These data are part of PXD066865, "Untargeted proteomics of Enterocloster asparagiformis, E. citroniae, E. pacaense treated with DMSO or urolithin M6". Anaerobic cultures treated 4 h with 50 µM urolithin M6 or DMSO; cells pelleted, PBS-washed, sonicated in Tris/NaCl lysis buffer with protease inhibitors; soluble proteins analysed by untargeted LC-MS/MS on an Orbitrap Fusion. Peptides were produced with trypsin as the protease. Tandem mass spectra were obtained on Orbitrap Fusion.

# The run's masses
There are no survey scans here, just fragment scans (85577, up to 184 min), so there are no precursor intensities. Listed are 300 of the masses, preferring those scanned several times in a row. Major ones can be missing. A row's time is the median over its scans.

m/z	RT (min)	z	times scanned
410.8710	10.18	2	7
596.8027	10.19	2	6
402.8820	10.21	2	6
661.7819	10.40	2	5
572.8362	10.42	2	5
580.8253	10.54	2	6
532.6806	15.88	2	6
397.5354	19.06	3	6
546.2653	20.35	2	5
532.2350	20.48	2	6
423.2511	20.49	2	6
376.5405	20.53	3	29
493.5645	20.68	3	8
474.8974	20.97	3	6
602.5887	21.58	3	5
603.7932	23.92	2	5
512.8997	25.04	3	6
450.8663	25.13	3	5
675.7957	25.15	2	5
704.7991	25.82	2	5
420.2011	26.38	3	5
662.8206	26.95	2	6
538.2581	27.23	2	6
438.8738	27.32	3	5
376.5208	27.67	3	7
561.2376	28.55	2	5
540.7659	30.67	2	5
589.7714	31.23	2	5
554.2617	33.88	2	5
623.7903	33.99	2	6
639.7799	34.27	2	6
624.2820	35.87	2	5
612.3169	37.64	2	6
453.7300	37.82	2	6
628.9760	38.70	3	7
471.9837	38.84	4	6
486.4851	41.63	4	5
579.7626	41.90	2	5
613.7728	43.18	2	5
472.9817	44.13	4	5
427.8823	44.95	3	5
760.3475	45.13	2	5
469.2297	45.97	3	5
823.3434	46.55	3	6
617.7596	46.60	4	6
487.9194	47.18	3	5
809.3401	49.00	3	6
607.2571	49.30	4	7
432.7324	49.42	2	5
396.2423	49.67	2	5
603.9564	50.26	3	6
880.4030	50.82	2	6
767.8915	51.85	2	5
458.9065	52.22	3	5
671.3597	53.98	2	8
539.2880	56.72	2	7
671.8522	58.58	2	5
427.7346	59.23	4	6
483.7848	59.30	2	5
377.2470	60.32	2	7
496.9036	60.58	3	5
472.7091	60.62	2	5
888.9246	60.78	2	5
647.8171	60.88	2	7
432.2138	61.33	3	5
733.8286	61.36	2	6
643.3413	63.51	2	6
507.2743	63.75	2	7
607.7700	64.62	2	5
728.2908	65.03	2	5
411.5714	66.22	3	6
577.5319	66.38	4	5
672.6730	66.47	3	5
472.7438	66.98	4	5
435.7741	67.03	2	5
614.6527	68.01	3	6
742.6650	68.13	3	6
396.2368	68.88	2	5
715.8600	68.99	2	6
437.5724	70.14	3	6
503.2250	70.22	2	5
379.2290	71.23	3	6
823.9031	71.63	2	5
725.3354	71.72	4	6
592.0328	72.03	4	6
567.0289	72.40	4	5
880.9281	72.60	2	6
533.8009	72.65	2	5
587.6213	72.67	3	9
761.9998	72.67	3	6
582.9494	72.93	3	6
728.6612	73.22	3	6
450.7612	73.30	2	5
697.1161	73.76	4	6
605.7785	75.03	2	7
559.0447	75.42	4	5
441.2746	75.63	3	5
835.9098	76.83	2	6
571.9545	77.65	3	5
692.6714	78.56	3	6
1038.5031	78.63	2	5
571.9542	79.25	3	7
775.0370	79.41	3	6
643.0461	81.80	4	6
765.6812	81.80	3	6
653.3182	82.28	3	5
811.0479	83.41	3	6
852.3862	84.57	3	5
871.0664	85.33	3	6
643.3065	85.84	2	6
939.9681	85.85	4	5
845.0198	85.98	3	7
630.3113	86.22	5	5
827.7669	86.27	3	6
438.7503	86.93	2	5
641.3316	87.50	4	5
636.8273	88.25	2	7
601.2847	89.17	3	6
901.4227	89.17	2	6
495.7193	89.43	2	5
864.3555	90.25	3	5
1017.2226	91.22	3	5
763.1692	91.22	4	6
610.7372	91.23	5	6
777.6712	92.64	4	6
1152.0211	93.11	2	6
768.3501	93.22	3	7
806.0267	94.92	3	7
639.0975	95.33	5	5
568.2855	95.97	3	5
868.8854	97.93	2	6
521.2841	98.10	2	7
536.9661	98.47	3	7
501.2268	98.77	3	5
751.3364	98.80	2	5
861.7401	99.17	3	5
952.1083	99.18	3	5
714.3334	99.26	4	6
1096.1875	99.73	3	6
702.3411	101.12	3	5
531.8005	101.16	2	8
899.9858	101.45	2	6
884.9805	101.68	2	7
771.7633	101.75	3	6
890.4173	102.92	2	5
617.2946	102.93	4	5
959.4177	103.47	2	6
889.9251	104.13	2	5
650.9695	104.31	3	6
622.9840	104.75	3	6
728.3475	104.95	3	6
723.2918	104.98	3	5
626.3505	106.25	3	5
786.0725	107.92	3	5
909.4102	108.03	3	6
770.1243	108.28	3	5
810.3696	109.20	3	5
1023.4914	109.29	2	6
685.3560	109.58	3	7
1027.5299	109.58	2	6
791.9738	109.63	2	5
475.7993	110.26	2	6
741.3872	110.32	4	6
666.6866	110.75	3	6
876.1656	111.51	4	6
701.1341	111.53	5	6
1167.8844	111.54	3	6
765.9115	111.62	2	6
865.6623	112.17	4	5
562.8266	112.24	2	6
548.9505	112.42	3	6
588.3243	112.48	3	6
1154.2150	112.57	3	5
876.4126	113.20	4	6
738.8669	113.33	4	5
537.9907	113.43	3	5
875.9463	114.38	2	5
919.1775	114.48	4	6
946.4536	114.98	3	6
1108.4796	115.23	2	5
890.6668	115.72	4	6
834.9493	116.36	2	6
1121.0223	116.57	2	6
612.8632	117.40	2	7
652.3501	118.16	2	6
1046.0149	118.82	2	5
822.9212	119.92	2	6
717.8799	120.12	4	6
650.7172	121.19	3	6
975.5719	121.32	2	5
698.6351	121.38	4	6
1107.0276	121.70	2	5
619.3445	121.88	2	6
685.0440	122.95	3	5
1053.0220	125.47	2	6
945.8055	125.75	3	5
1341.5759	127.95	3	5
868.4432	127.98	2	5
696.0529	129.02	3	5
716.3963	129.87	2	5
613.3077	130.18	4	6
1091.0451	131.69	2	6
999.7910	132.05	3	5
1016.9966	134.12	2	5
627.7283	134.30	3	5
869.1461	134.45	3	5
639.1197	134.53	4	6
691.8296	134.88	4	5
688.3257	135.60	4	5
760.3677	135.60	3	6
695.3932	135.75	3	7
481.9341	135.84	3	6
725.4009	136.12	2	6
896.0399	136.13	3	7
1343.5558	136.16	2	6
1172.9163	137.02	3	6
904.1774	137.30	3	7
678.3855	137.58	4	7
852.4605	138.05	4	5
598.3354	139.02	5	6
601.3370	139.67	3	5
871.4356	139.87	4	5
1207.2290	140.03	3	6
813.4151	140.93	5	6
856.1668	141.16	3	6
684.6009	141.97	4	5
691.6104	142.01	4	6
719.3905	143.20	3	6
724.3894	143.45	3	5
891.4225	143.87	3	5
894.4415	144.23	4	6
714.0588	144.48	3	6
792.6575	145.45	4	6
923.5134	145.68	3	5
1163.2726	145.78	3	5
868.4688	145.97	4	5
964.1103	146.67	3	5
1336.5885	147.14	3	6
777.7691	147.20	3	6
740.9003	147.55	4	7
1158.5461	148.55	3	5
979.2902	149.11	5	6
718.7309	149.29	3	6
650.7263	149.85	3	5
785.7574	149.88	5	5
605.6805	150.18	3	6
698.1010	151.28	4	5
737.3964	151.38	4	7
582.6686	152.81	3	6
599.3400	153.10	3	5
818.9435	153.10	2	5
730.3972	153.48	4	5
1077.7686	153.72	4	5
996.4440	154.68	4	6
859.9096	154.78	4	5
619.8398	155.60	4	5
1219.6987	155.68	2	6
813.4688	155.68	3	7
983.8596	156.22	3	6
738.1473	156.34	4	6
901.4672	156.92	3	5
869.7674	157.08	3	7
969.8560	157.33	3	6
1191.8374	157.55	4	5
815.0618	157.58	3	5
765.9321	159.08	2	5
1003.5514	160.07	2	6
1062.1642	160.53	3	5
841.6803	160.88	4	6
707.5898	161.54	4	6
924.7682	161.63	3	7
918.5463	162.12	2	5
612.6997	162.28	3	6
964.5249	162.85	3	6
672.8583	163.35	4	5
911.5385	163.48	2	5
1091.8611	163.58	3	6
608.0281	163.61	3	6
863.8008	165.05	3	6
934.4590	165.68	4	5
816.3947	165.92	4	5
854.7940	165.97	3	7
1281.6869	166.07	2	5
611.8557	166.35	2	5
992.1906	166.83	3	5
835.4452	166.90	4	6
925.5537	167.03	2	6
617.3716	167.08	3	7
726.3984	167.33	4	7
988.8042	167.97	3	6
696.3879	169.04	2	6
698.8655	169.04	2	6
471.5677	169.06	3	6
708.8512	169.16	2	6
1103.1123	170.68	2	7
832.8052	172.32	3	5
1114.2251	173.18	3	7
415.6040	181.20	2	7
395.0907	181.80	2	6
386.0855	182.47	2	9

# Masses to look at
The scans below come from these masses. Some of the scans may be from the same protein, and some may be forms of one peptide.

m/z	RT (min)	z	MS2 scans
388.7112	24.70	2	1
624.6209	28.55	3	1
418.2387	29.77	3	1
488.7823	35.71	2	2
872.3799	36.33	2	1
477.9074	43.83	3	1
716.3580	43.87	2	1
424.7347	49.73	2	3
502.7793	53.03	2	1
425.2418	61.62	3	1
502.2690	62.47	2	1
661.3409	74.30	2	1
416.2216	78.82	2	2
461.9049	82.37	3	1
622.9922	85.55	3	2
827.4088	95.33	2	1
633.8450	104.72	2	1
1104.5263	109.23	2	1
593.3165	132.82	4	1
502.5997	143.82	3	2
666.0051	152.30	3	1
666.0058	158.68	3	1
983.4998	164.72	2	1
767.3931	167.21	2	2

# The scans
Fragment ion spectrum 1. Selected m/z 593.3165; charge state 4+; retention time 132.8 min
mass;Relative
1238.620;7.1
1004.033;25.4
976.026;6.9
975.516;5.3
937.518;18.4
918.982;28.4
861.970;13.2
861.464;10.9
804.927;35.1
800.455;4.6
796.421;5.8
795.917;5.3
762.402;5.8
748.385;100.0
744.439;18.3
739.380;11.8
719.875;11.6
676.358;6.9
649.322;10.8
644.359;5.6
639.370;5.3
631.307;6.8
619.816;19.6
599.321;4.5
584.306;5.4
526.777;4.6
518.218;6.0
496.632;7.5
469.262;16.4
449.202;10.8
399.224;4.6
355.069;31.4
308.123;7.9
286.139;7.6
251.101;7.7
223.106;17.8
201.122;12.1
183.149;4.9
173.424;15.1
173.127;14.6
Suggested sequence: ISYGLDLIGSIWDHRPELSAK
How sure: 99%
Ions assigned: [(173.127, "a2"), (201.122, "b2"), (223.106, "SY-CO internal"), (251.101, "SY internal"), (286.139, "GLD internal"), (308.123, "SYG internal"), (399.224, "GLDL internal"), (449.202, "YGLD internal"), (469.262, "y8++"), (526.777, "y9++"), (619.816, "y10++"), (631.307, "b6-H2O"), (644.359, "y6"), (649.322, "b6"), (676.358, "y11++"), (719.875, "y12++"), (739.380, "y13-H2O++"), (748.385, "y13++"), (762.402, "b7"), (795.917, "y14-H2O++"), (796.421, "y14-NH3++"), (800.455, "y7"), (804.927, "y14++"), (861.464, "y15++"), (861.970, "y15++ isotope"), (918.982, "y16++"), (937.518, "y8"), (975.516, "y17++"), (1004.033, "y18++"), (1238.620, "y10")]

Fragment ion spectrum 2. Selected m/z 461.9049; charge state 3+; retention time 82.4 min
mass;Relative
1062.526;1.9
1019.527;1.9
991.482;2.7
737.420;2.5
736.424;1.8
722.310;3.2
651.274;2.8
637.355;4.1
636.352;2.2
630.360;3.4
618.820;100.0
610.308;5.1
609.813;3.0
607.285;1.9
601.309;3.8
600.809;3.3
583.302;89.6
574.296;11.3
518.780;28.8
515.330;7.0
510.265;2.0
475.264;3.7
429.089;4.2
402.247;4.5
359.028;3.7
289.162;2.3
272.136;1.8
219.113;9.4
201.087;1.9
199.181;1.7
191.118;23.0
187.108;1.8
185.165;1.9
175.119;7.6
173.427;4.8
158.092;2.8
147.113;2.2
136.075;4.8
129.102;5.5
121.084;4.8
Suggested sequence: FAESYRDILNR
How sure: 99%
Ions assigned: [(136.075, "immonium Y"), (158.092, "y1-NH3"), (175.119, "y1"), (191.118, "a2"), (201.087, "AE internal"), (219.113, "b2"), (272.136, "y2-NH3"), (289.162, "y2"), (402.247, "y3"), (475.264, "y7++"), (510.265, "y8-NH3++"), (515.330, "y4"), (518.780, "y8++"), (574.296, "y9-H2O++"), (583.302, "y9++"), (609.813, "y10-H2O++"), (610.308, "y10-NH3++"), (618.820, "y10++"), (630.360, "y5"), (1019.527, "y8-NH3")]

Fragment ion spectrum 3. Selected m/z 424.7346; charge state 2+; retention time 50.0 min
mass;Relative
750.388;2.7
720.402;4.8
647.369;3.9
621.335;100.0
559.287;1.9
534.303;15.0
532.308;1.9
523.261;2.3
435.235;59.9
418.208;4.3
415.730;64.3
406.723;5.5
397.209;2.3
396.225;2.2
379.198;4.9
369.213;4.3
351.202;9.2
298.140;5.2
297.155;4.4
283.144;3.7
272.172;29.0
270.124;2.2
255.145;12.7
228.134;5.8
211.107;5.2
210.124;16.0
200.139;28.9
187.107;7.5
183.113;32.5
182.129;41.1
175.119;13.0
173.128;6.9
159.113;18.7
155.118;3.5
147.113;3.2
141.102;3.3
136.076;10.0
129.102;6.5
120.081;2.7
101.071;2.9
Suggested sequence: QVSVYPR
How sure: 99%
Ions assigned: [(101.071, "a1"), (136.076, "immonium Y"), (159.113, "VS-CO internal"), (175.119, "y1"), (187.107, "VS internal"), (200.139, "a2"), (210.124, "b2-H2O"), (211.107, "b2-NH3"), (228.134, "b2"), (255.145, "y2-NH3"), (272.172, "y2"), (297.155, "b3-H2O"), (298.140, "b3-NH3"), (396.225, "b4-H2O"), (397.209, "b4-NH3"), (415.730, "precursor-H2O++"), (418.208, "y3-NH3"), (435.235, "y3"), (534.303, "y4"), (559.287, "b5-H2O"), (621.335, "y5"), (720.402, "y6")]

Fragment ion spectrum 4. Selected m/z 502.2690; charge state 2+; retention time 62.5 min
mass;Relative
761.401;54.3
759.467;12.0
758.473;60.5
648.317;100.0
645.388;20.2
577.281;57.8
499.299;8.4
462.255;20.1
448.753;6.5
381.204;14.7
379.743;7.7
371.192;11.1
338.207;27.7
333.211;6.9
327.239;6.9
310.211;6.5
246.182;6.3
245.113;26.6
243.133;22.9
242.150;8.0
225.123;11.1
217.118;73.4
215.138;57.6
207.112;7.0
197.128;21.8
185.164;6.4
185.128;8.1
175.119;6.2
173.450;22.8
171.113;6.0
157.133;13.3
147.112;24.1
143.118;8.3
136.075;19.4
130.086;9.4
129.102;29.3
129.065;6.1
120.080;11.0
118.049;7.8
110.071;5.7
Suggested sequence: ELLADESVK
How sure: 99%
Ions assigned: [(129.102, "y1-H2O"), (130.086, "y1-NH3"), (147.112, "y1"), (157.133, "LA-CO internal"), (185.128, "LA internal"), (215.138, "a2"), (225.123, "b2-H2O"), (243.133, "b2"), (246.182, "y2"), (333.211, "y3"), (338.207, "b3-H2O"), (381.204, "y7++"), (462.255, "y4"), (577.281, "y5"), (648.317, "y6"), (761.401, "y7")]

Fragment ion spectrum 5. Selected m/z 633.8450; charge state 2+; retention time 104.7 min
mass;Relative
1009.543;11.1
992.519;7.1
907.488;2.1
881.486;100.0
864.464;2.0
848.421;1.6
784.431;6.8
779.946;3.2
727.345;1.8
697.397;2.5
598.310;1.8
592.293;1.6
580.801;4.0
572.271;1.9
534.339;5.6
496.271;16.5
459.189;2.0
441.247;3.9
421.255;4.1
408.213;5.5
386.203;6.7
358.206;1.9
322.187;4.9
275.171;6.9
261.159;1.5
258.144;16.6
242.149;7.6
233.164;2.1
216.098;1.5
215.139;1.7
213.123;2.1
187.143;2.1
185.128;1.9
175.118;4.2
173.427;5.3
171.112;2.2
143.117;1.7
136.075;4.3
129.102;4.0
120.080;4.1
Suggested sequence: SGIQPSYLVFR
How sure: 99%
Ions assigned: [(120.080, "immonium F"), (136.075, "immonium Y"), (143.117, "GI-CO internal"), (171.112, "GI internal"), (175.118, "y1"), (242.149, "IQ internal"), (258.144, "b3"), (322.187, "y2"), (358.206, "a4"), (386.203, "b4"), (421.255, "y3"), (441.247, "y7++"), (496.271, "y8-H2O++"), (534.339, "y4"), (697.397, "y5"), (784.431, "y6"), (864.464, "y7-NH3"), (881.486, "y7"), (992.519, "y8-NH3"), (1009.543, "y8")]

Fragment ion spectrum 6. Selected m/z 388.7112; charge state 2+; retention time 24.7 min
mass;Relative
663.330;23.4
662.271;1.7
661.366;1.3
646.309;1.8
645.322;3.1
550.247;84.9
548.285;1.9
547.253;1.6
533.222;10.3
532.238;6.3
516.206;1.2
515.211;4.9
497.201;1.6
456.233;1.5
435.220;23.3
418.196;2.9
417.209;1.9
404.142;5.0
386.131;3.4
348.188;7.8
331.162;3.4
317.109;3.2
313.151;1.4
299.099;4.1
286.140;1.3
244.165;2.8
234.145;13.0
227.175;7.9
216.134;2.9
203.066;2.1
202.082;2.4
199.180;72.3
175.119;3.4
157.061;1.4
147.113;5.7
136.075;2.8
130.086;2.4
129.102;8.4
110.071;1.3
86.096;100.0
Suggested sequence: LLDSSNK
How sure: 80%
Lower-ranked matches: LLDSNSK 10%
The peaks leave doubt about the order of one residue pair.
Ions assigned (top candidate): [(86.096, "immonium L/I"), (129.102, "y1-H2O"), (130.086, "y1-NH3"), (147.113, "y1"), (199.180, "a2"), (202.082, "SN internal"), (203.066, "DS internal"), (227.175, "b2"), (331.162, "y3-NH3"), (348.188, "y3"), (404.142, "DSSN internal"), (417.209, "y4-H2O"), (418.196, "y4-NH3"), (435.220, "y4"), (532.238, "y5-H2O"), (533.222, "y5-NH3"), (550.247, "y5"), (645.322, "y6-H2O"), (646.309, "y6-NH3"), (663.330, "y6")]

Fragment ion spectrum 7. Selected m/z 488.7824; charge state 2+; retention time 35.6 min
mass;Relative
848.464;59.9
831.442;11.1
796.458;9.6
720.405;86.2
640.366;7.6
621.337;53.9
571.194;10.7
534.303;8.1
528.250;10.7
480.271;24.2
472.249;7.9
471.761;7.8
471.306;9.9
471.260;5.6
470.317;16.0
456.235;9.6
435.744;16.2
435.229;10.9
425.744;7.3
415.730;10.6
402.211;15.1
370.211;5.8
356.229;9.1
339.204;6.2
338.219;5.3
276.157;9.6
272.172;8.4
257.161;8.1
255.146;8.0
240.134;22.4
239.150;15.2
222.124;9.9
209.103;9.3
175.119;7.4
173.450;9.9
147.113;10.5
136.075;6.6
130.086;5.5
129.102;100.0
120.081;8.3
Relative to scan 3, the neutral mass is about 128.10 Da heavier. Recurring here: that scan's y1, y2, y4, y5 and y6. Moved by the same mass: that scan's b2 to 356.229 (b3 here).
Suggested sequence: KQVSVYPR
How sure: 99%
Ions assigned: [(136.075, "immonium Y"), (175.119, "y1"), (239.150, "b2-H2O"), (240.134, "b2-NH3"), (255.146, "y2-NH3"), (257.161, "b2"), (272.172, "y2"), (338.219, "b3-H2O"), (339.204, "b3-NH3"), (356.229, "b3"), (415.730, "y7-H2O++"), (480.271, "precursor-NH3++"), (534.303, "y4"), (621.337, "y5"), (720.405, "y6"), (831.442, "y7-NH3"), (848.464, "y7")]

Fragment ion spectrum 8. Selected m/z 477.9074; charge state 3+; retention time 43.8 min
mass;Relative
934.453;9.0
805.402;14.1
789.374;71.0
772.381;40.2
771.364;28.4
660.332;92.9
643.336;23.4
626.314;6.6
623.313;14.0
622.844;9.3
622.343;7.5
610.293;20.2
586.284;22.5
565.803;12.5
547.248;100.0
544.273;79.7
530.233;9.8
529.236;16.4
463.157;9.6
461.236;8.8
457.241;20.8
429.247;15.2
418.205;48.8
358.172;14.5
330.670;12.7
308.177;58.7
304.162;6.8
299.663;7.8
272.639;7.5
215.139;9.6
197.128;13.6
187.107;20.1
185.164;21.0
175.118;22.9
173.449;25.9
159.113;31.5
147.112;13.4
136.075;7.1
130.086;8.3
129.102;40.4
Suggested sequence: SVKNDVEIENER
How sure: 99%
Ions assigned: [(159.113, "a2"), (175.118, "y1"), (187.107, "b2"), (272.639, "b5++"), (304.162, "y2"), (330.670, "y5++"), (358.172, "KND internal"), (418.205, "y3"), (429.247, "b4"), (457.241, "VKND internal"), (529.236, "y4-H2O"), (544.273, "b5"), (547.248, "y4"), (623.313, "y10++"), (626.314, "b6-NH3"), (643.336, "b6"), (660.332, "y5"), (771.364, "y6-H2O"), (772.381, "b7"), (789.374, "y6")]

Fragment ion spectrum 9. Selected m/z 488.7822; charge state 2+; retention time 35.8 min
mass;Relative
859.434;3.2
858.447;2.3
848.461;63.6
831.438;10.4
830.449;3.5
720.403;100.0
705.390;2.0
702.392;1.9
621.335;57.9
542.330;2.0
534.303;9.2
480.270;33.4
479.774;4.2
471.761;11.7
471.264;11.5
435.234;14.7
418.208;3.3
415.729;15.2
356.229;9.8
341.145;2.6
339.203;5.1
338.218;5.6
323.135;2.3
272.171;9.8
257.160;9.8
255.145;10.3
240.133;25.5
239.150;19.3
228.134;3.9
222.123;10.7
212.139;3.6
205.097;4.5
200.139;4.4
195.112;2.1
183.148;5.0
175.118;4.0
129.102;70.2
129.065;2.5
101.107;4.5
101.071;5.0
The same precursor as scan 7 and at about the same time. Shared peaks include that scan's b2, b3, y1, y2, y4, y5, y6 and y7.
Suggested sequence: KQVSVYPR
How sure: 99%
Ions assigned: [(101.071, "immonium Q"), (101.107, "a1"), (175.118, "y1"), (200.139, "QV-CO internal"), (228.134, "QV internal"), (239.150, "b2-H2O"), (240.133, "b2-NH3"), (255.145, "y2-NH3"), (257.160, "b2"), (272.171, "y2"), (338.218, "b3-H2O"), (339.203, "b3-NH3"), (356.229, "b3"), (415.729, "y7-H2O++"), (418.208, "y3-NH3"), (435.234, "y3"), (479.774, "precursor-H2O++"), (480.270, "precursor-NH3++"), (534.303, "y4"), (542.330, "b5"), (621.335, "y5"), (702.392, "y6-H2O"), (705.390, "b6"), (720.403, "y6"), (830.449, "y7-H2O"), (831.438, "y7-NH3"), (848.461, "y7")]

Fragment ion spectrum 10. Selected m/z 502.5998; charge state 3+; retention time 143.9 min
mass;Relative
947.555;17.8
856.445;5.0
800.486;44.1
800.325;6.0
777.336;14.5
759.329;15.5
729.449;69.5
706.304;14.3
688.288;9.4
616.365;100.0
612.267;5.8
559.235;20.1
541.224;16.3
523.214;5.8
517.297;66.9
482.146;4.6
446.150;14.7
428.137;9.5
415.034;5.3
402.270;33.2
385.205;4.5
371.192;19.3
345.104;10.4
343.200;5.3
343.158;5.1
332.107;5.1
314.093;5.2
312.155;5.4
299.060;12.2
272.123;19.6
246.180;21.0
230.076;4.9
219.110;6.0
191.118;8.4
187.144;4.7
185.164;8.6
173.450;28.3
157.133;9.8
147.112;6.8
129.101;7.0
Suggested sequence: GGDDTLFALVDGVVK
How sure: 99%
Ions assigned: [(129.101, "y1-H2O"), (147.112, "y1"), (191.118, "FA-CO internal"), (219.110, "FA internal"), (230.076, "b3"), (246.180, "y2"), (272.123, "VDG internal"), (332.107, "DDT internal"), (345.104, "b4"), (371.192, "VDGV internal"), (385.205, "LVDG internal"), (402.270, "y4"), (428.137, "b5-H2O"), (446.150, "b5"), (517.297, "y5"), (541.224, "b6-H2O"), (559.235, "b6"), (616.365, "y6"), (688.288, "b7-H2O"), (706.304, "b7"), (729.449, "y7"), (759.329, "b8-H2O"), (777.336, "b8"), (800.486, "y8"), (947.555, "y9")]

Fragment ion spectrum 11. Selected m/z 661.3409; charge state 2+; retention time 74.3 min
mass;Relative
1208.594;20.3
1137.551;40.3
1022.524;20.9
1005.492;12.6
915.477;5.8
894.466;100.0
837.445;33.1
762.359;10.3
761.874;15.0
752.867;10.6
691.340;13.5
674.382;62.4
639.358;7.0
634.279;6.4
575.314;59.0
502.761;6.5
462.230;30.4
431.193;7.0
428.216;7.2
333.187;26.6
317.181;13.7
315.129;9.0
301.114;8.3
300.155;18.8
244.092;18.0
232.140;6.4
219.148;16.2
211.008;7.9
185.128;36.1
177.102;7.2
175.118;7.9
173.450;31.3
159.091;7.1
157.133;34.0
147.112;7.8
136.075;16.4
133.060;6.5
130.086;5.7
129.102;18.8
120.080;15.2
Suggested sequence: IADQGYVLETGR
How sure: 99%
Ions assigned: [(136.075, "immonium Y"), (157.133, "a2"), (175.118, "y1"), (185.128, "b2"), (232.140, "y2"), (244.092, "DQ internal"), (300.155, "b3"), (301.114, "DQG internal"), (315.129, "ADQ internal"), (333.187, "y3"), (428.216, "b4"), (462.230, "y4"), (502.761, "y9-H2O++"), (575.314, "y5"), (674.382, "y6"), (837.445, "y7"), (894.466, "y8"), (1005.492, "y9-NH3"), (1022.524, "y9"), (1137.551, "y10"), (1208.594, "y11")]

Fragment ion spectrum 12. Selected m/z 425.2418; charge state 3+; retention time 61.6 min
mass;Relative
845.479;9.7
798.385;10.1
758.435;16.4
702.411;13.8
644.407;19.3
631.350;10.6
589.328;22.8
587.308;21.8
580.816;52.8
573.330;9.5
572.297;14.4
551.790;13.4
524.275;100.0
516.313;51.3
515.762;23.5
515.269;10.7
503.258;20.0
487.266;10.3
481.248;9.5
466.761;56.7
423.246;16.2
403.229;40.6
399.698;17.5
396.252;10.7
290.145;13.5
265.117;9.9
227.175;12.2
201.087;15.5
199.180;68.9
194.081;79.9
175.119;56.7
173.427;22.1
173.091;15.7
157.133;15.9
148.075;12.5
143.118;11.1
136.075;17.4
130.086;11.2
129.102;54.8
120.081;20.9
Suggested sequence: LLDSSNKIIDR
How sure: 99%
Ions assigned: [(175.119, "y1"), (199.180, "a2"), (227.175, "b2"), (290.145, "y2"), (403.229, "y3"), (423.246, "y7++"), (466.761, "y8++"), (515.269, "y9-H2O++"), (515.762, "y9-NH3++"), (516.313, "y4"), (524.275, "y9++"), (572.297, "y10-NH3++"), (580.816, "y10++"), (644.407, "y5"), (845.479, "y7")]

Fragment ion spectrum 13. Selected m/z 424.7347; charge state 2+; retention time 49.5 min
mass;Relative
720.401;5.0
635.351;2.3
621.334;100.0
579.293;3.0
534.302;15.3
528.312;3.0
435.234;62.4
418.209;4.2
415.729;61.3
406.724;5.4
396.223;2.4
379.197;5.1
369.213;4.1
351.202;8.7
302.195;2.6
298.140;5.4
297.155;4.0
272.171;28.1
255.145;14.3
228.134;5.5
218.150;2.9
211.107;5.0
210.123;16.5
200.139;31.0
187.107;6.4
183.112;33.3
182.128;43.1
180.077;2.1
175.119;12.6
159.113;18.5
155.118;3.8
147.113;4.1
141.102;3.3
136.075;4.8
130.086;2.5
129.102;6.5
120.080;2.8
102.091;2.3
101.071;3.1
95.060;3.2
Same precursor as scan 3 and at about the same time. Recurring here: that scan's b2, y1, y2, y3, y4, y5 and y6.
Suggested sequence: QVSVYPR
How sure: 99%
Ions assigned: [(101.071, "a1"), (136.075, "immonium Y"), (159.113, "VS-CO internal"), (175.119, "y1"), (187.107, "VS internal"), (200.139, "a2"), (210.123, "b2-H2O"), (211.107, "b2-NH3"), (228.134, "b2"), (255.145, "y2-NH3"), (272.171, "y2"), (297.155, "b3-H2O"), (298.140, "b3-NH3"), (396.223, "b4-H2O"), (415.729, "precursor-H2O++"), (418.209, "y3-NH3"), (435.234, "y3"), (534.302, "y4"), (621.334, "y5"), (720.401, "y6")]

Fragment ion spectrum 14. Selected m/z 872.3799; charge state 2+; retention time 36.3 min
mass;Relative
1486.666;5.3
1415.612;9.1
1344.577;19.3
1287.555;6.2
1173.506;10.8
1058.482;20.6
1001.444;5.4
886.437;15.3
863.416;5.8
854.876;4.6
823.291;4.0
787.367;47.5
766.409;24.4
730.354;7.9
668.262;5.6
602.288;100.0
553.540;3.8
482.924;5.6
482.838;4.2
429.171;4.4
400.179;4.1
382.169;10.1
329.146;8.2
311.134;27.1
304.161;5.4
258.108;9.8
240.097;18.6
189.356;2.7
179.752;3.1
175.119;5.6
Suggested sequence: EQAAGNDGDVGQPSNER
How sure: 99%
Ions assigned: [(175.119, "y1"), (240.097, "b2-H2O"), (258.108, "b2"), (304.161, "y2"), (311.134, "b3-H2O"), (329.146, "b3"), (382.169, "b4-H2O"), (400.179, "b4"), (602.288, "y5"), (668.262, "b7-H2O"), (730.354, "y6"), (787.367, "y7"), (886.437, "y8"), (1058.482, "y10"), (1173.506, "y11"), (1287.555, "y12"), (1344.577, "y13"), (1415.612, "y14")]

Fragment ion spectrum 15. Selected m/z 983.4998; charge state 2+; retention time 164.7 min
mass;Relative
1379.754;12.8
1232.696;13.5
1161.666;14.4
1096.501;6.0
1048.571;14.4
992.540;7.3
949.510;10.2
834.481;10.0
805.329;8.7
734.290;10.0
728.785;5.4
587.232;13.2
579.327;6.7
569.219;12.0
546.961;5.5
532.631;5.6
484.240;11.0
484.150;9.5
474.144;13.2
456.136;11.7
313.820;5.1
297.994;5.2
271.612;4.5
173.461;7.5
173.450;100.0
Suggested sequence: [+27.9949]-GGDDTLFALVDGVVKFER
How sure: 35%
Ions assigned: [(456.136, "b5-H2O"), (474.144, "b5"), (569.219, "b6-H2O"), (579.327, "y4"), (587.232, "b6"), (734.290, "b7"), (805.329, "b8"), (834.481, "y7"), (949.510, "y8"), (1048.571, "y9"), (1161.666, "y10"), (1232.696, "y11"), (1379.754, "y12")]

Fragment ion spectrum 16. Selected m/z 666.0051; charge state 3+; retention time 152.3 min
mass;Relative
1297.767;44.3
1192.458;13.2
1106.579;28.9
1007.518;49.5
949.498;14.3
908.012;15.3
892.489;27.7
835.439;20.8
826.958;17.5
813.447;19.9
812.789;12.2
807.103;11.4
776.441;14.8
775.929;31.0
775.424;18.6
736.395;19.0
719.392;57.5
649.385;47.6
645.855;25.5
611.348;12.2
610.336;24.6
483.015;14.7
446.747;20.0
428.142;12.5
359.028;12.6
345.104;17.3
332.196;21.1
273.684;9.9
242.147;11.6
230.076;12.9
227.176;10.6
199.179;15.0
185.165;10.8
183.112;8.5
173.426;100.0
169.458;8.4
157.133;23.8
Against scan 10, this peptide measures about 490.22 Da heavier. Recurring here: that scan's b3 and b4. Moved by the same mass: that scan's y2 to 736.395 (y5 here), y4 to 892.489 (y7 here), y5 to 1007.518 (y8 here), y6 to 1106.579 (y9 here).
Suggested sequence: GGDDTLFALVDGVVK[+58.0055]FER
How sure: 70%
Ions assigned: [(230.076, "b3"), (332.196, "LFA internal"), (345.104, "b4"), (428.142, "b5-H2O"), (446.747, "y7++"), (610.336, "y10++"), (645.855, "y11++"), (719.392, "y12++"), (736.395, "y5"), (775.929, "y13++"), (892.489, "y7"), (1007.518, "y8"), (1106.579, "y9")]

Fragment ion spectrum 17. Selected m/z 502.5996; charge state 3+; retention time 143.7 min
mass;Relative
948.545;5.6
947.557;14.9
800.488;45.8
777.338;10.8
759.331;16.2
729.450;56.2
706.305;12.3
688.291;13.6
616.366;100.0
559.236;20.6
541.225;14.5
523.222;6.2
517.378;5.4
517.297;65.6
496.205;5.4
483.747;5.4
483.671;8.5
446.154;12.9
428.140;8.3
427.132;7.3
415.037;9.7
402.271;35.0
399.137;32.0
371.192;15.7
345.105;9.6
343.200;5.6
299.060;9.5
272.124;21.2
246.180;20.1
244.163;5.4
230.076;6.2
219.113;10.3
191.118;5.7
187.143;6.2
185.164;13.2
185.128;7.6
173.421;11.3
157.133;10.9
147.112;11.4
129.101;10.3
The same precursor as scan 10 and at about the same time. The peaks in common include scan 10's y1, y2, y4, y5, y6, y7, y8 and y9.
Suggested sequence: GGDDTLFALVDGVVK
How sure: 99%
Ions assigned: [(129.101, "y1-H2O"), (147.112, "y1"), (157.133, "AL-CO internal"), (185.128, "AL internal"), (191.118, "FA-CO internal"), (219.113, "FA internal"), (230.076, "b3"), (246.180, "y2"), (272.124, "VDG internal"), (345.105, "b4"), (371.192, "VDGV internal"), (402.271, "y4"), (428.140, "b5-H2O"), (446.154, "b5"), (517.297, "y5"), (541.225, "b6-H2O"), (559.236, "b6"), (616.366, "y6"), (688.291, "b7-H2O"), (706.305, "b7"), (729.450, "y7"), (759.331, "b8-H2O"), (777.338, "b8"), (800.488, "y8"), (947.557, "y9")]

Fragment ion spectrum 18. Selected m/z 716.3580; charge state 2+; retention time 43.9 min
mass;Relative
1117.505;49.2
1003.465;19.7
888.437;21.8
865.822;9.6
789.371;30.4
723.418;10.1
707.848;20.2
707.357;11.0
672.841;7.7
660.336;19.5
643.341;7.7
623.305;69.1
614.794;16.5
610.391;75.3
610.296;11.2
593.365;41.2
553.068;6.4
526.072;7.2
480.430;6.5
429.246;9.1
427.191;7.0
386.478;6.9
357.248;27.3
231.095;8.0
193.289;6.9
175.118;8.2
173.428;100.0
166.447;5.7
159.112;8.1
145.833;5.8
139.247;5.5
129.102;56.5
The same neutral mass as scan 8, in a different charge state and at about the same time. Recurring here: that scan's b4, b6, y1, y5, y6 and y10++.
Suggested sequence: SVKNDVEIENER
How sure: 99%
Ions assigned: [(159.112, "a2"), (175.118, "y1"), (429.246, "b4"), (614.794, "y10-NH3++"), (623.305, "y10++"), (643.341, "b6"), (660.336, "y5"), (672.841, "y11++"), (707.357, "precursor-H2O++"), (707.848, "precursor-NH3++"), (789.371, "y6"), (888.437, "y7"), (1003.465, "y8"), (1117.505, "y9")]

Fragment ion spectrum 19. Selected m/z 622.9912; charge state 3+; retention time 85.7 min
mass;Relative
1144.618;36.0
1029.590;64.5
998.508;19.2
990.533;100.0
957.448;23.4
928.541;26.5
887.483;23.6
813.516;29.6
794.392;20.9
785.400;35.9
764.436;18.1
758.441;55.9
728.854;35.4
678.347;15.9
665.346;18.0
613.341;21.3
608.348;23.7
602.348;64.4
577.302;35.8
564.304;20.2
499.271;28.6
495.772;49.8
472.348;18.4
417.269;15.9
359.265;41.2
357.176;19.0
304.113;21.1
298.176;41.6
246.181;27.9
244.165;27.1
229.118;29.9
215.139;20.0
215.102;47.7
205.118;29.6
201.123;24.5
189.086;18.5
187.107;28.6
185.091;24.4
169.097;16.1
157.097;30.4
Suggested sequence: SPILTSDYPEGVHLNPK
How sure: 99%
Ions assigned: [(157.097, "a2"), (185.091, "b2"), (244.165, "y2"), (298.176, "b3"), (304.113, "TSD internal"), (495.772, "y9++"), (577.302, "y10++"), (608.348, "y5"), (728.854, "y13++"), (764.436, "y7"), (785.400, "y14++"), (990.533, "y9")]
Further peaks fit a co-eluting peptide: VDTDNNLILVK (2+), giving b2 215.102, y2 246.181, y3 359.265, y4 472.348, y7 813.516, y8 928.541, b9 998.508, y9 1029.590, y10 1144.618

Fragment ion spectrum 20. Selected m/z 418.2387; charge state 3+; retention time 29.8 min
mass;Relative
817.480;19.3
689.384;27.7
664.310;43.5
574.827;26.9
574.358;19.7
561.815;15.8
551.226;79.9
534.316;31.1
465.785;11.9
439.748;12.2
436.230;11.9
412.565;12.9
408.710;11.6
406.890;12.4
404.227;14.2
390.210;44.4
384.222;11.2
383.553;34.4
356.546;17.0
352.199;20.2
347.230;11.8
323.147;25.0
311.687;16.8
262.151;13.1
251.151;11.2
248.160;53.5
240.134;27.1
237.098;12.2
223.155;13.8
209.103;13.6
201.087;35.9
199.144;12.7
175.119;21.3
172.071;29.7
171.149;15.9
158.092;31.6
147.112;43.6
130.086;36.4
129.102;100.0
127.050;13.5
Suggested sequence: NAHIKDGVAVTK
How sure: 99%
Ions assigned: [(129.102, "y1-H2O"), (130.086, "y1-NH3"), (147.112, "y1"), (158.092, "a2"), (248.160, "y2"), (323.147, "b3"), (347.230, "y3"), (356.546, "y10+++"), (412.565, "precursor-NH3+++"), (436.230, "b4"), (465.785, "y9++"), (534.316, "y10++"), (574.358, "y6"), (689.384, "y7"), (817.480, "y8")]

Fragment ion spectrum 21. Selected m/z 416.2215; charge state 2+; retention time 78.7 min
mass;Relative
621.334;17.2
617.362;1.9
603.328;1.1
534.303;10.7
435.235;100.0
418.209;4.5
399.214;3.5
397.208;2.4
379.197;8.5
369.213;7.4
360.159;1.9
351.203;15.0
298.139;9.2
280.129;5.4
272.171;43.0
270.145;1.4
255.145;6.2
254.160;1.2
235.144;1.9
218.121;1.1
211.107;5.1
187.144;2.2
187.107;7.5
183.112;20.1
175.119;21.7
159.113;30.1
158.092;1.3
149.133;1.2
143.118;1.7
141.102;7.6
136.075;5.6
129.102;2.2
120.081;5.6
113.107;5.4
Against scan 3, the neutral mass is about 17.03 Da lighter. Shared peaks include that scan's y1, y2, y3, y4 and y5. Shifted by that mass: that scan's b2 to 211.107.
Suggested sequence: [-17.0265]-QVSVYPR
How sure: 99%
Ions assigned: [(136.075, "immonium Y"), (158.092, "y1-NH3"), (159.113, "VS-CO internal"), (175.119, "y1"), (183.112, "a2"), (187.107, "VS internal"), (211.107, "b2"), (254.160, "y2-H2O"), (255.145, "y2-NH3"), (270.145, "a3"), (272.171, "y2"), (280.129, "b3-H2O"), (298.139, "b3"), (369.213, "a4"), (379.197, "b4-H2O"), (397.208, "b4"), (418.209, "y3-NH3"), (435.235, "y3"), (534.303, "y4"), (603.328, "y5-H2O"), (621.334, "y5")]

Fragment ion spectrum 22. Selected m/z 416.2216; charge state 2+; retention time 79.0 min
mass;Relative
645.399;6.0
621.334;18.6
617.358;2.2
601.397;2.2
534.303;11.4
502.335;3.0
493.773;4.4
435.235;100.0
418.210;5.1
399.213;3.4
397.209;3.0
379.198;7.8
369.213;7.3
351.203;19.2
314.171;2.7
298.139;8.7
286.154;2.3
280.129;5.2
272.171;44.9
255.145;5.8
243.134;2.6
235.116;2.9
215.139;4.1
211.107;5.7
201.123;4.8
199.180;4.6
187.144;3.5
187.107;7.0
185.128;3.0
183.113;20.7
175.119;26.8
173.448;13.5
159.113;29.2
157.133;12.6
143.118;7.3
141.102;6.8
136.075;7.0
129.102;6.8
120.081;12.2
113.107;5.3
Same precursor as scan 21 and at about the same time. Recurring here: scan 21's b2, b3, b4, y1, y2, y3, y4 and y5.
Suggested sequence: [-17.0265]-QVSVYPR
How sure: 99%
Ions assigned: [(136.075, "immonium Y"), (159.113, "VS-CO internal"), (175.119, "y1"), (183.113, "a2"), (187.107, "VS internal"), (211.107, "b2"), (255.145, "y2-NH3"), (272.171, "y2"), (280.129, "b3-H2O"), (298.139, "b3"), (369.213, "a4"), (379.198, "b4-H2O"), (397.209, "b4"), (418.210, "y3-NH3"), (435.235, "y3"), (534.303, "y4"), (621.334, "y5")]

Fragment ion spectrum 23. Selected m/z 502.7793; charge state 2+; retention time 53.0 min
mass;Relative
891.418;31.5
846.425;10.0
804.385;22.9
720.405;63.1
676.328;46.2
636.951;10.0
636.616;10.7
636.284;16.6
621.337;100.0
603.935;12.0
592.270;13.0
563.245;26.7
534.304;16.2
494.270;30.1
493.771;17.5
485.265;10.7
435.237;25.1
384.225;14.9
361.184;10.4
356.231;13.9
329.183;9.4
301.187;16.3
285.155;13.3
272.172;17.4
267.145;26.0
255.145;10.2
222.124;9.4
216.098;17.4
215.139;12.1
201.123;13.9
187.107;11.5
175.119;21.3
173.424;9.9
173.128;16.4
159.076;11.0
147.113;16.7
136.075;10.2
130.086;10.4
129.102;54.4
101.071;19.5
Suggested sequence: [+27.9949]-KQVSVYPR
How sure: 20%
Lower-ranked matches: K[+27.9949]QVSVYPR 20%
These differ only in where the modification sits.
Ions assigned (top candidate): [(101.071, "immonium Q"), (129.102, "a1"), (136.075, "immonium Y"), (175.119, "y1"), (187.107, "VS internal"), (255.145, "y2-NH3"), (267.145, "b2-H2O"), (272.172, "y2"), (285.155, "b2"), (356.231, "a3"), (384.225, "b3"), (435.237, "y3"), (493.771, "precursor-H2O++"), (494.270, "precursor-NH3++"), (534.304, "y4"), (621.337, "y5"), (720.405, "y6")]

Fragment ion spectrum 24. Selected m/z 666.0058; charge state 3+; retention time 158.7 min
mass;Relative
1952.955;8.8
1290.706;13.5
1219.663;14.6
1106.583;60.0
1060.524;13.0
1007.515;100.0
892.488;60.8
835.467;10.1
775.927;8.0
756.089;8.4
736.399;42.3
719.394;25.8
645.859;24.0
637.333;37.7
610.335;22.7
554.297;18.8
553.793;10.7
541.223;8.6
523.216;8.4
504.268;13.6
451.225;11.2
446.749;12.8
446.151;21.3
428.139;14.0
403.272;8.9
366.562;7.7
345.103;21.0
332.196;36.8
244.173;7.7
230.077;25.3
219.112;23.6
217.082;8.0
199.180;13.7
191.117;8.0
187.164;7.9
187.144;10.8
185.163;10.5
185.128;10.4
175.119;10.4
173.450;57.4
Relative to scan 10, the neutral mass is about 490.22 Da heavier. The peaks in common include that scan's b3, b4 and b5. Shifted by that mass: scan 10's y1 to 637.333 (y4 here), y2 to 736.399 (y5 here), y4 to 892.488 (y7 here), y5 to 1007.515 (y8 here), y6 to 1106.583 (y9 here).
Suggested sequence: GGDDTLFALVDGVVK[+58.0055]FER
How sure: 75%
Ions assigned: [(175.119, "y1"), (185.128, "AL internal"), (191.117, "FA-CO internal"), (217.082, "DT internal"), (219.112, "FA internal"), (230.077, "b3"), (332.196, "LFA internal"), (345.103, "b4"), (428.139, "b5-H2O"), (446.151, "b5"), (446.749, "y7++"), (451.225, "y3"), (504.268, "y8++"), (541.223, "b6-H2O"), (553.793, "y9++"), (610.335, "y10++"), (637.333, "y4"), (645.859, "y11++"), (719.394, "y12++"), (736.399, "y5"), (775.927, "y13++"), (835.467, "y6"), (892.488, "y7"), (1007.515, "y8"), (1106.583, "y9"), (1219.663, "y10"), (1290.706, "y11")]

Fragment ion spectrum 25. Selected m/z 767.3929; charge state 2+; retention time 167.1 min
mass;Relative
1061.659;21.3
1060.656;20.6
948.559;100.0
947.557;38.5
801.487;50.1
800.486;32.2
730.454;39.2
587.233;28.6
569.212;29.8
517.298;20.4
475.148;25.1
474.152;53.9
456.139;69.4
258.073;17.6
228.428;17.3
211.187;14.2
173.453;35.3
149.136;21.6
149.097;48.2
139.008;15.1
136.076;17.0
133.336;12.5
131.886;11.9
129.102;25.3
Suggested sequence: [+27.9949]-GGDDTLFALVDGVVK
How sure: 40%
Ions assigned: [(129.102, "y1-H2O"), (258.073, "b3"), (456.139, "b5-H2O"), (474.152, "b5"), (517.298, "y5"), (569.212, "b6-H2O"), (587.233, "b6"), (800.486, "y8"), (947.557, "y9"), (1060.656, "y10"), (1061.659, "y10 isotope")]

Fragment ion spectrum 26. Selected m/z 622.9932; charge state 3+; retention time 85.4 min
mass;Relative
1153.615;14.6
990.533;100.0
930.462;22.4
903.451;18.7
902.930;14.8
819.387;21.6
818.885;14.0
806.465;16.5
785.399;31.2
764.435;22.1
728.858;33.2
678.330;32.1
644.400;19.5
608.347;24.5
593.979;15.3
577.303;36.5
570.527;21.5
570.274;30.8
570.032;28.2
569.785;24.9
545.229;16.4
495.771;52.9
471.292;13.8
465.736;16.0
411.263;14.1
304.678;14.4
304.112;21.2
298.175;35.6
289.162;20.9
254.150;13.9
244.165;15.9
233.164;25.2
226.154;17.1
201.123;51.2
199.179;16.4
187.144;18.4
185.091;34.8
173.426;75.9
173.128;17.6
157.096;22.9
Same precursor as scan 19 and at about the same time. Recurring here: scan 19's y2, y5, y7, y9, y9++, y10++, y13++ and y14++.
Suggested sequence: SPILTSDYPEGVHLNPK
How sure: 99%
Ions assigned: [(157.096, "a2"), (185.091, "b2"), (226.154, "y2-H2O"), (244.165, "y2"), (298.175, "b3"), (304.112, "TSD internal"), (304.678, "y5++"), (411.263, "b4"), (471.292, "y4"), (495.771, "y9++"), (577.303, "y10++"), (593.979, "y16+++"), (608.347, "y5"), (678.330, "y12++"), (728.858, "y13++"), (764.435, "y7"), (785.399, "y14++"), (990.533, "y9"), (1153.615, "y10")]

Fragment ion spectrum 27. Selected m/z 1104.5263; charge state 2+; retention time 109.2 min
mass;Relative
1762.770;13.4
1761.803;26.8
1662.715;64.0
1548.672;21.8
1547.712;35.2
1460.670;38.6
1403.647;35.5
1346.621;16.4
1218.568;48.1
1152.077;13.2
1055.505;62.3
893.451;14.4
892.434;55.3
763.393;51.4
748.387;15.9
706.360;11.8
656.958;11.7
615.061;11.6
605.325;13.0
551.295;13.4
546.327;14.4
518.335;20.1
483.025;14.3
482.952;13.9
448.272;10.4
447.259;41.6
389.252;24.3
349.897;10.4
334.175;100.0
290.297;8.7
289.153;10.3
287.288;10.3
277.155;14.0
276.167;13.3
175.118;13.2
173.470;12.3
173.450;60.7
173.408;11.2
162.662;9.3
Suggested sequence: GLYLVDSGGQYYEGTTDITR
How sure: 99%
Ions assigned: [(175.118, "y1"), (276.167, "y2"), (277.155, "LY internal"), (334.175, "b3"), (389.252, "y3"), (447.259, "b4"), (518.335, "a5"), (546.327, "b5"), (605.325, "y5"), (706.360, "y6"), (748.387, "b7"), (763.393, "y7"), (892.434, "y8"), (1055.505, "y9"), (1218.568, "y10"), (1346.621, "y11"), (1403.647, "y12"), (1460.670, "y13"), (1547.712, "y14"), (1662.715, "y15"), (1761.803, "y16")]

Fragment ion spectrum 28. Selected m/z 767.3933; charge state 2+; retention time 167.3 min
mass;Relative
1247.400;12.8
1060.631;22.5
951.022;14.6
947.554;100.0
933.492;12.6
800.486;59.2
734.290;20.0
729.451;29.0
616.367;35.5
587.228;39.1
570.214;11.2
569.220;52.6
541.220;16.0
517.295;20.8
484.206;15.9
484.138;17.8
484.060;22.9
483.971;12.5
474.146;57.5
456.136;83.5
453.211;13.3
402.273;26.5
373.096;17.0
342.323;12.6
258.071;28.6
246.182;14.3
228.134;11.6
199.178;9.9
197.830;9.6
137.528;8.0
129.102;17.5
Against scan 10, the neutral mass is about 27.99 Da heavier. Recurring here: scan 10's y2, y4, y5, y6, y7, y8 and y9. Moved by the same mass: scan 10's b3 to 258.071, b4 to 373.096, b5 to 474.146, b6 to 587.228, b7 to 734.290.
Suggested sequence: [+27.9949]-GGDDTLFALVDGVVK
How sure: 90%
Ions assigned: [(129.102, "y1-H2O"), (246.182, "y2"), (258.071, "b3"), (373.096, "b4"), (402.273, "y4"), (456.136, "b5-H2O"), (474.146, "b5"), (517.295, "y5"), (569.220, "b6-H2O"), (587.228, "b6"), (616.367, "y6"), (729.451, "y7"), (734.290, "b7"), (800.486, "y8"), (947.554, "y9"), (1060.631, "y10")]

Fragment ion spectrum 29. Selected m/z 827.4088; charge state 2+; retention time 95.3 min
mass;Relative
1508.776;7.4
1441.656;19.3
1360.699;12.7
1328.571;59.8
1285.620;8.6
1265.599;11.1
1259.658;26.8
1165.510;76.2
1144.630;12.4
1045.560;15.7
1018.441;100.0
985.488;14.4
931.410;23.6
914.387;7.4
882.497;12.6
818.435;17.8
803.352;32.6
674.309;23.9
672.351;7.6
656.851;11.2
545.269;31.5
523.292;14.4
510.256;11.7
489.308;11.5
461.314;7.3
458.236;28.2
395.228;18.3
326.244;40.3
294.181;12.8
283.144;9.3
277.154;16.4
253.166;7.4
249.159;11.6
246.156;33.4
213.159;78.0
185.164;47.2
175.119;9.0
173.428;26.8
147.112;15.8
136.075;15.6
Suggested sequence: VIIYFSQEESPDAR
How sure: 99%
Ions assigned: [(136.075, "immonium Y"), (175.119, "y1"), (185.164, "a2"), (213.159, "b2"), (246.156, "y2"), (249.159, "IY-CO internal"), (277.154, "IY internal"), (326.244, "b3"), (458.236, "y4"), (461.314, "a4"), (489.308, "b4"), (545.269, "y5"), (674.309, "y6"), (803.352, "y7"), (914.387, "y8-NH3"), (931.410, "y8"), (1018.441, "y9"), (1165.510, "y10"), (1328.571, "y11"), (1441.656, "y12")]
Further peaks fit a co-eluting peptide: IRVPESSLYVDTFK (2+), giving y1 147.112, y2 294.181, y3 395.228, y4 510.256, b8 882.497, b9 1045.560, b10 1144.630, b11 1259.658, y11 1285.620

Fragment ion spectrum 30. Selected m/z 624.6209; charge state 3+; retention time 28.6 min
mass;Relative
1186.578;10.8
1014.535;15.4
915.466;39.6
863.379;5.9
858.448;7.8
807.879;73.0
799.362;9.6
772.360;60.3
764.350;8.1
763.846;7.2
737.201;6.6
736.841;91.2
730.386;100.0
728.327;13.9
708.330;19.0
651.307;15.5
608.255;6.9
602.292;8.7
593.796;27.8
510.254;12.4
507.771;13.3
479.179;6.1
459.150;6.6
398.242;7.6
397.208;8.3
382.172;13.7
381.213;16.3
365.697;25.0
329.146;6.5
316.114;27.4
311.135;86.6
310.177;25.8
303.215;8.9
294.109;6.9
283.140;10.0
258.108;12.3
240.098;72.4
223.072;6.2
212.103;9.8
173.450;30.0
Relative to scan 14, this peptide measures about 128.10 Da heavier. Recurring here: that scan's b2 and b3. Moved by the same mass: that scan's y1 to 303.215 (y2 here), y5 to 730.386 (y6 here), y6 to 858.448 (y7 here), y7 to 915.466 (y8 here), y8 to 1014.535 (y9 here).
Suggested sequence: EQAAGNDGDVGQPSNERK
How sure: 99%
Ions assigned: [(240.098, "b2-H2O"), (258.108, "b2"), (283.140, "GQP internal"), (303.215, "y2"), (311.135, "b3-H2O"), (329.146, "b3"), (365.697, "y6++"), (382.172, "b4-H2O"), (507.771, "y9++"), (593.796, "y11++"), (651.307, "y12++"), (708.330, "y13++"), (728.327, "y14-NH3++"), (730.386, "y6"), (736.841, "y14++"), (763.846, "y15-NH3++"), (764.350, "y15-NH3++ isotope"), (772.360, "y15++"), (799.362, "y16-NH3++"), (807.879, "y16++"), (858.448, "y7"), (863.379, "b17++"), (915.466, "y8"), (1014.535, "y9"), (1186.578, "y11")]

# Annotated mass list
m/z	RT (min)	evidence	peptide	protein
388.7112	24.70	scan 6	LLDSSNK (uncertain)	Xaa-Pro aminopeptidase (A0ABV2G4P7), if the peptide is right
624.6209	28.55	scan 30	EQAAGNDGDVGQPSNERK	DAK2 domain-containing protein (A0ABV1DB91)
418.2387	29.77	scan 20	NAHIKDGVAVTK	Xaa-Pro aminopeptidase (A0ABV2G4P7)
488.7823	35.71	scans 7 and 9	KQVSVYPR	rpmA
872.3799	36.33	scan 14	EQAAGNDGDVGQPSNER	DAK2 domain-containing protein (A0ABV1DB91)
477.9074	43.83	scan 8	SVKNDVEIENER	Xaa-Pro aminopeptidase (A0ABV2G4P7)
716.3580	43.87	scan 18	SVKNDVEIENER	Xaa-Pro aminopeptidase (A0ABV2G4P7)
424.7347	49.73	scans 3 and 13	QVSVYPR	rpmA
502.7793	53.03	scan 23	[+27.9949]-KQVSVYPR (only a guess)	rpmA, if the peptide is right
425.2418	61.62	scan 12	LLDSSNKIIDR	Xaa-Pro aminopeptidase (A0ABV2G4P7)
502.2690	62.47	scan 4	ELLADESVK	ATP-binding cassette domain-containing protein (A0A3E2VQE9)
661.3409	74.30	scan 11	IADQGYVLETGR	ATP-binding cassette domain-containing protein (A0A3E2VQE9)
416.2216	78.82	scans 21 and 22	[-17.0265]-QVSVYPR	rpmA
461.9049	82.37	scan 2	FAESYRDILNR	Collagen-like protein (A0ABV1D4U2)
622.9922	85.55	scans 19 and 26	SPILTSDYPEGVHLNPK	Collagen-like protein (A0ABV1D4U2)
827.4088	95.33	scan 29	VIIYFSQEESPDAR	Collagen-like protein (A0ABV1D4U2)
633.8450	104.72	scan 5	SGIQPSYLVFR	Collagen-like protein (A0ABV1D4U2)
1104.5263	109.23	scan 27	GLYLVDSGGQYYEGTTDITR	Xaa-Pro aminopeptidase (A0ABV2G4P7)
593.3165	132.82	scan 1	ISYGLDLIGSIWDHRPELSAK	Xaa-Pro aminopeptidase (A0ABV2G4P7)
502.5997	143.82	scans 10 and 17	GGDDTLFALVDGVVK	rpmA
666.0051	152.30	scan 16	GGDDTLFALVDGVVK[+58.0055]FER (uncertain)	rpmA, if the peptide is right
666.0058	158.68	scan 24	GGDDTLFALVDGVVK[+58.0055]FER (uncertain)	rpmA, if the peptide is right
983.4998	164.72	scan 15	[+27.9949]-GGDDTLFALVDGVVKFER (only a guess)	rpmA, if the peptide is right
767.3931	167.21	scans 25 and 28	[+27.9949]-GGDDTLFALVDGVVK	rpmA

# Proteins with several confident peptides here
- Scans 1, 8, 12, 18, 20 and 27: 5 peptides of Xaa-Pro aminopeptidase (ABID13_004900, A0ABV2G4P7, Enterocloster citroniae). These scans cover residues 138-158, 295-305, 314-337 and 404-423 of its 610 residues. Scan 6 may belong here too.
- Scans 2, 5, 19, 26 and 29: 4 peptides of Collagen-like protein (WMQ36_10465, A0ABV1D4U2, Enterocloster hominis). These scans cover residues 27-43, 46-56, 120-130 and 341-354 of its 435 residues.
- Scans 3, 7, 9, 10, 13, 17, 21, 22 and 28: 3 peptides of Large ribosomal subunit protein bL27 (rpmA, A0A3E2VHM0, Enterocloster citroniae). These scans cover residues 62-76 and 85-92 of its 96 residues. Scans 15, 16, 23, 24 and 25 may belong here too.
- Scans 4 and 11: 2 peptides of ATP-binding cassette domain-containing protein (ABID13_004173, A0A3E2VQE9, Enterocloster citroniae). These scans cover residues 198-209 and 218-226 of its 240 residues.
- Scans 14 and 30: 2 peptides of DAK2 domain-containing protein (WMQ36_21930, A0ABV1DB91, Enterocloster hominis). These scans cover residues 331-348 of its 566 residues.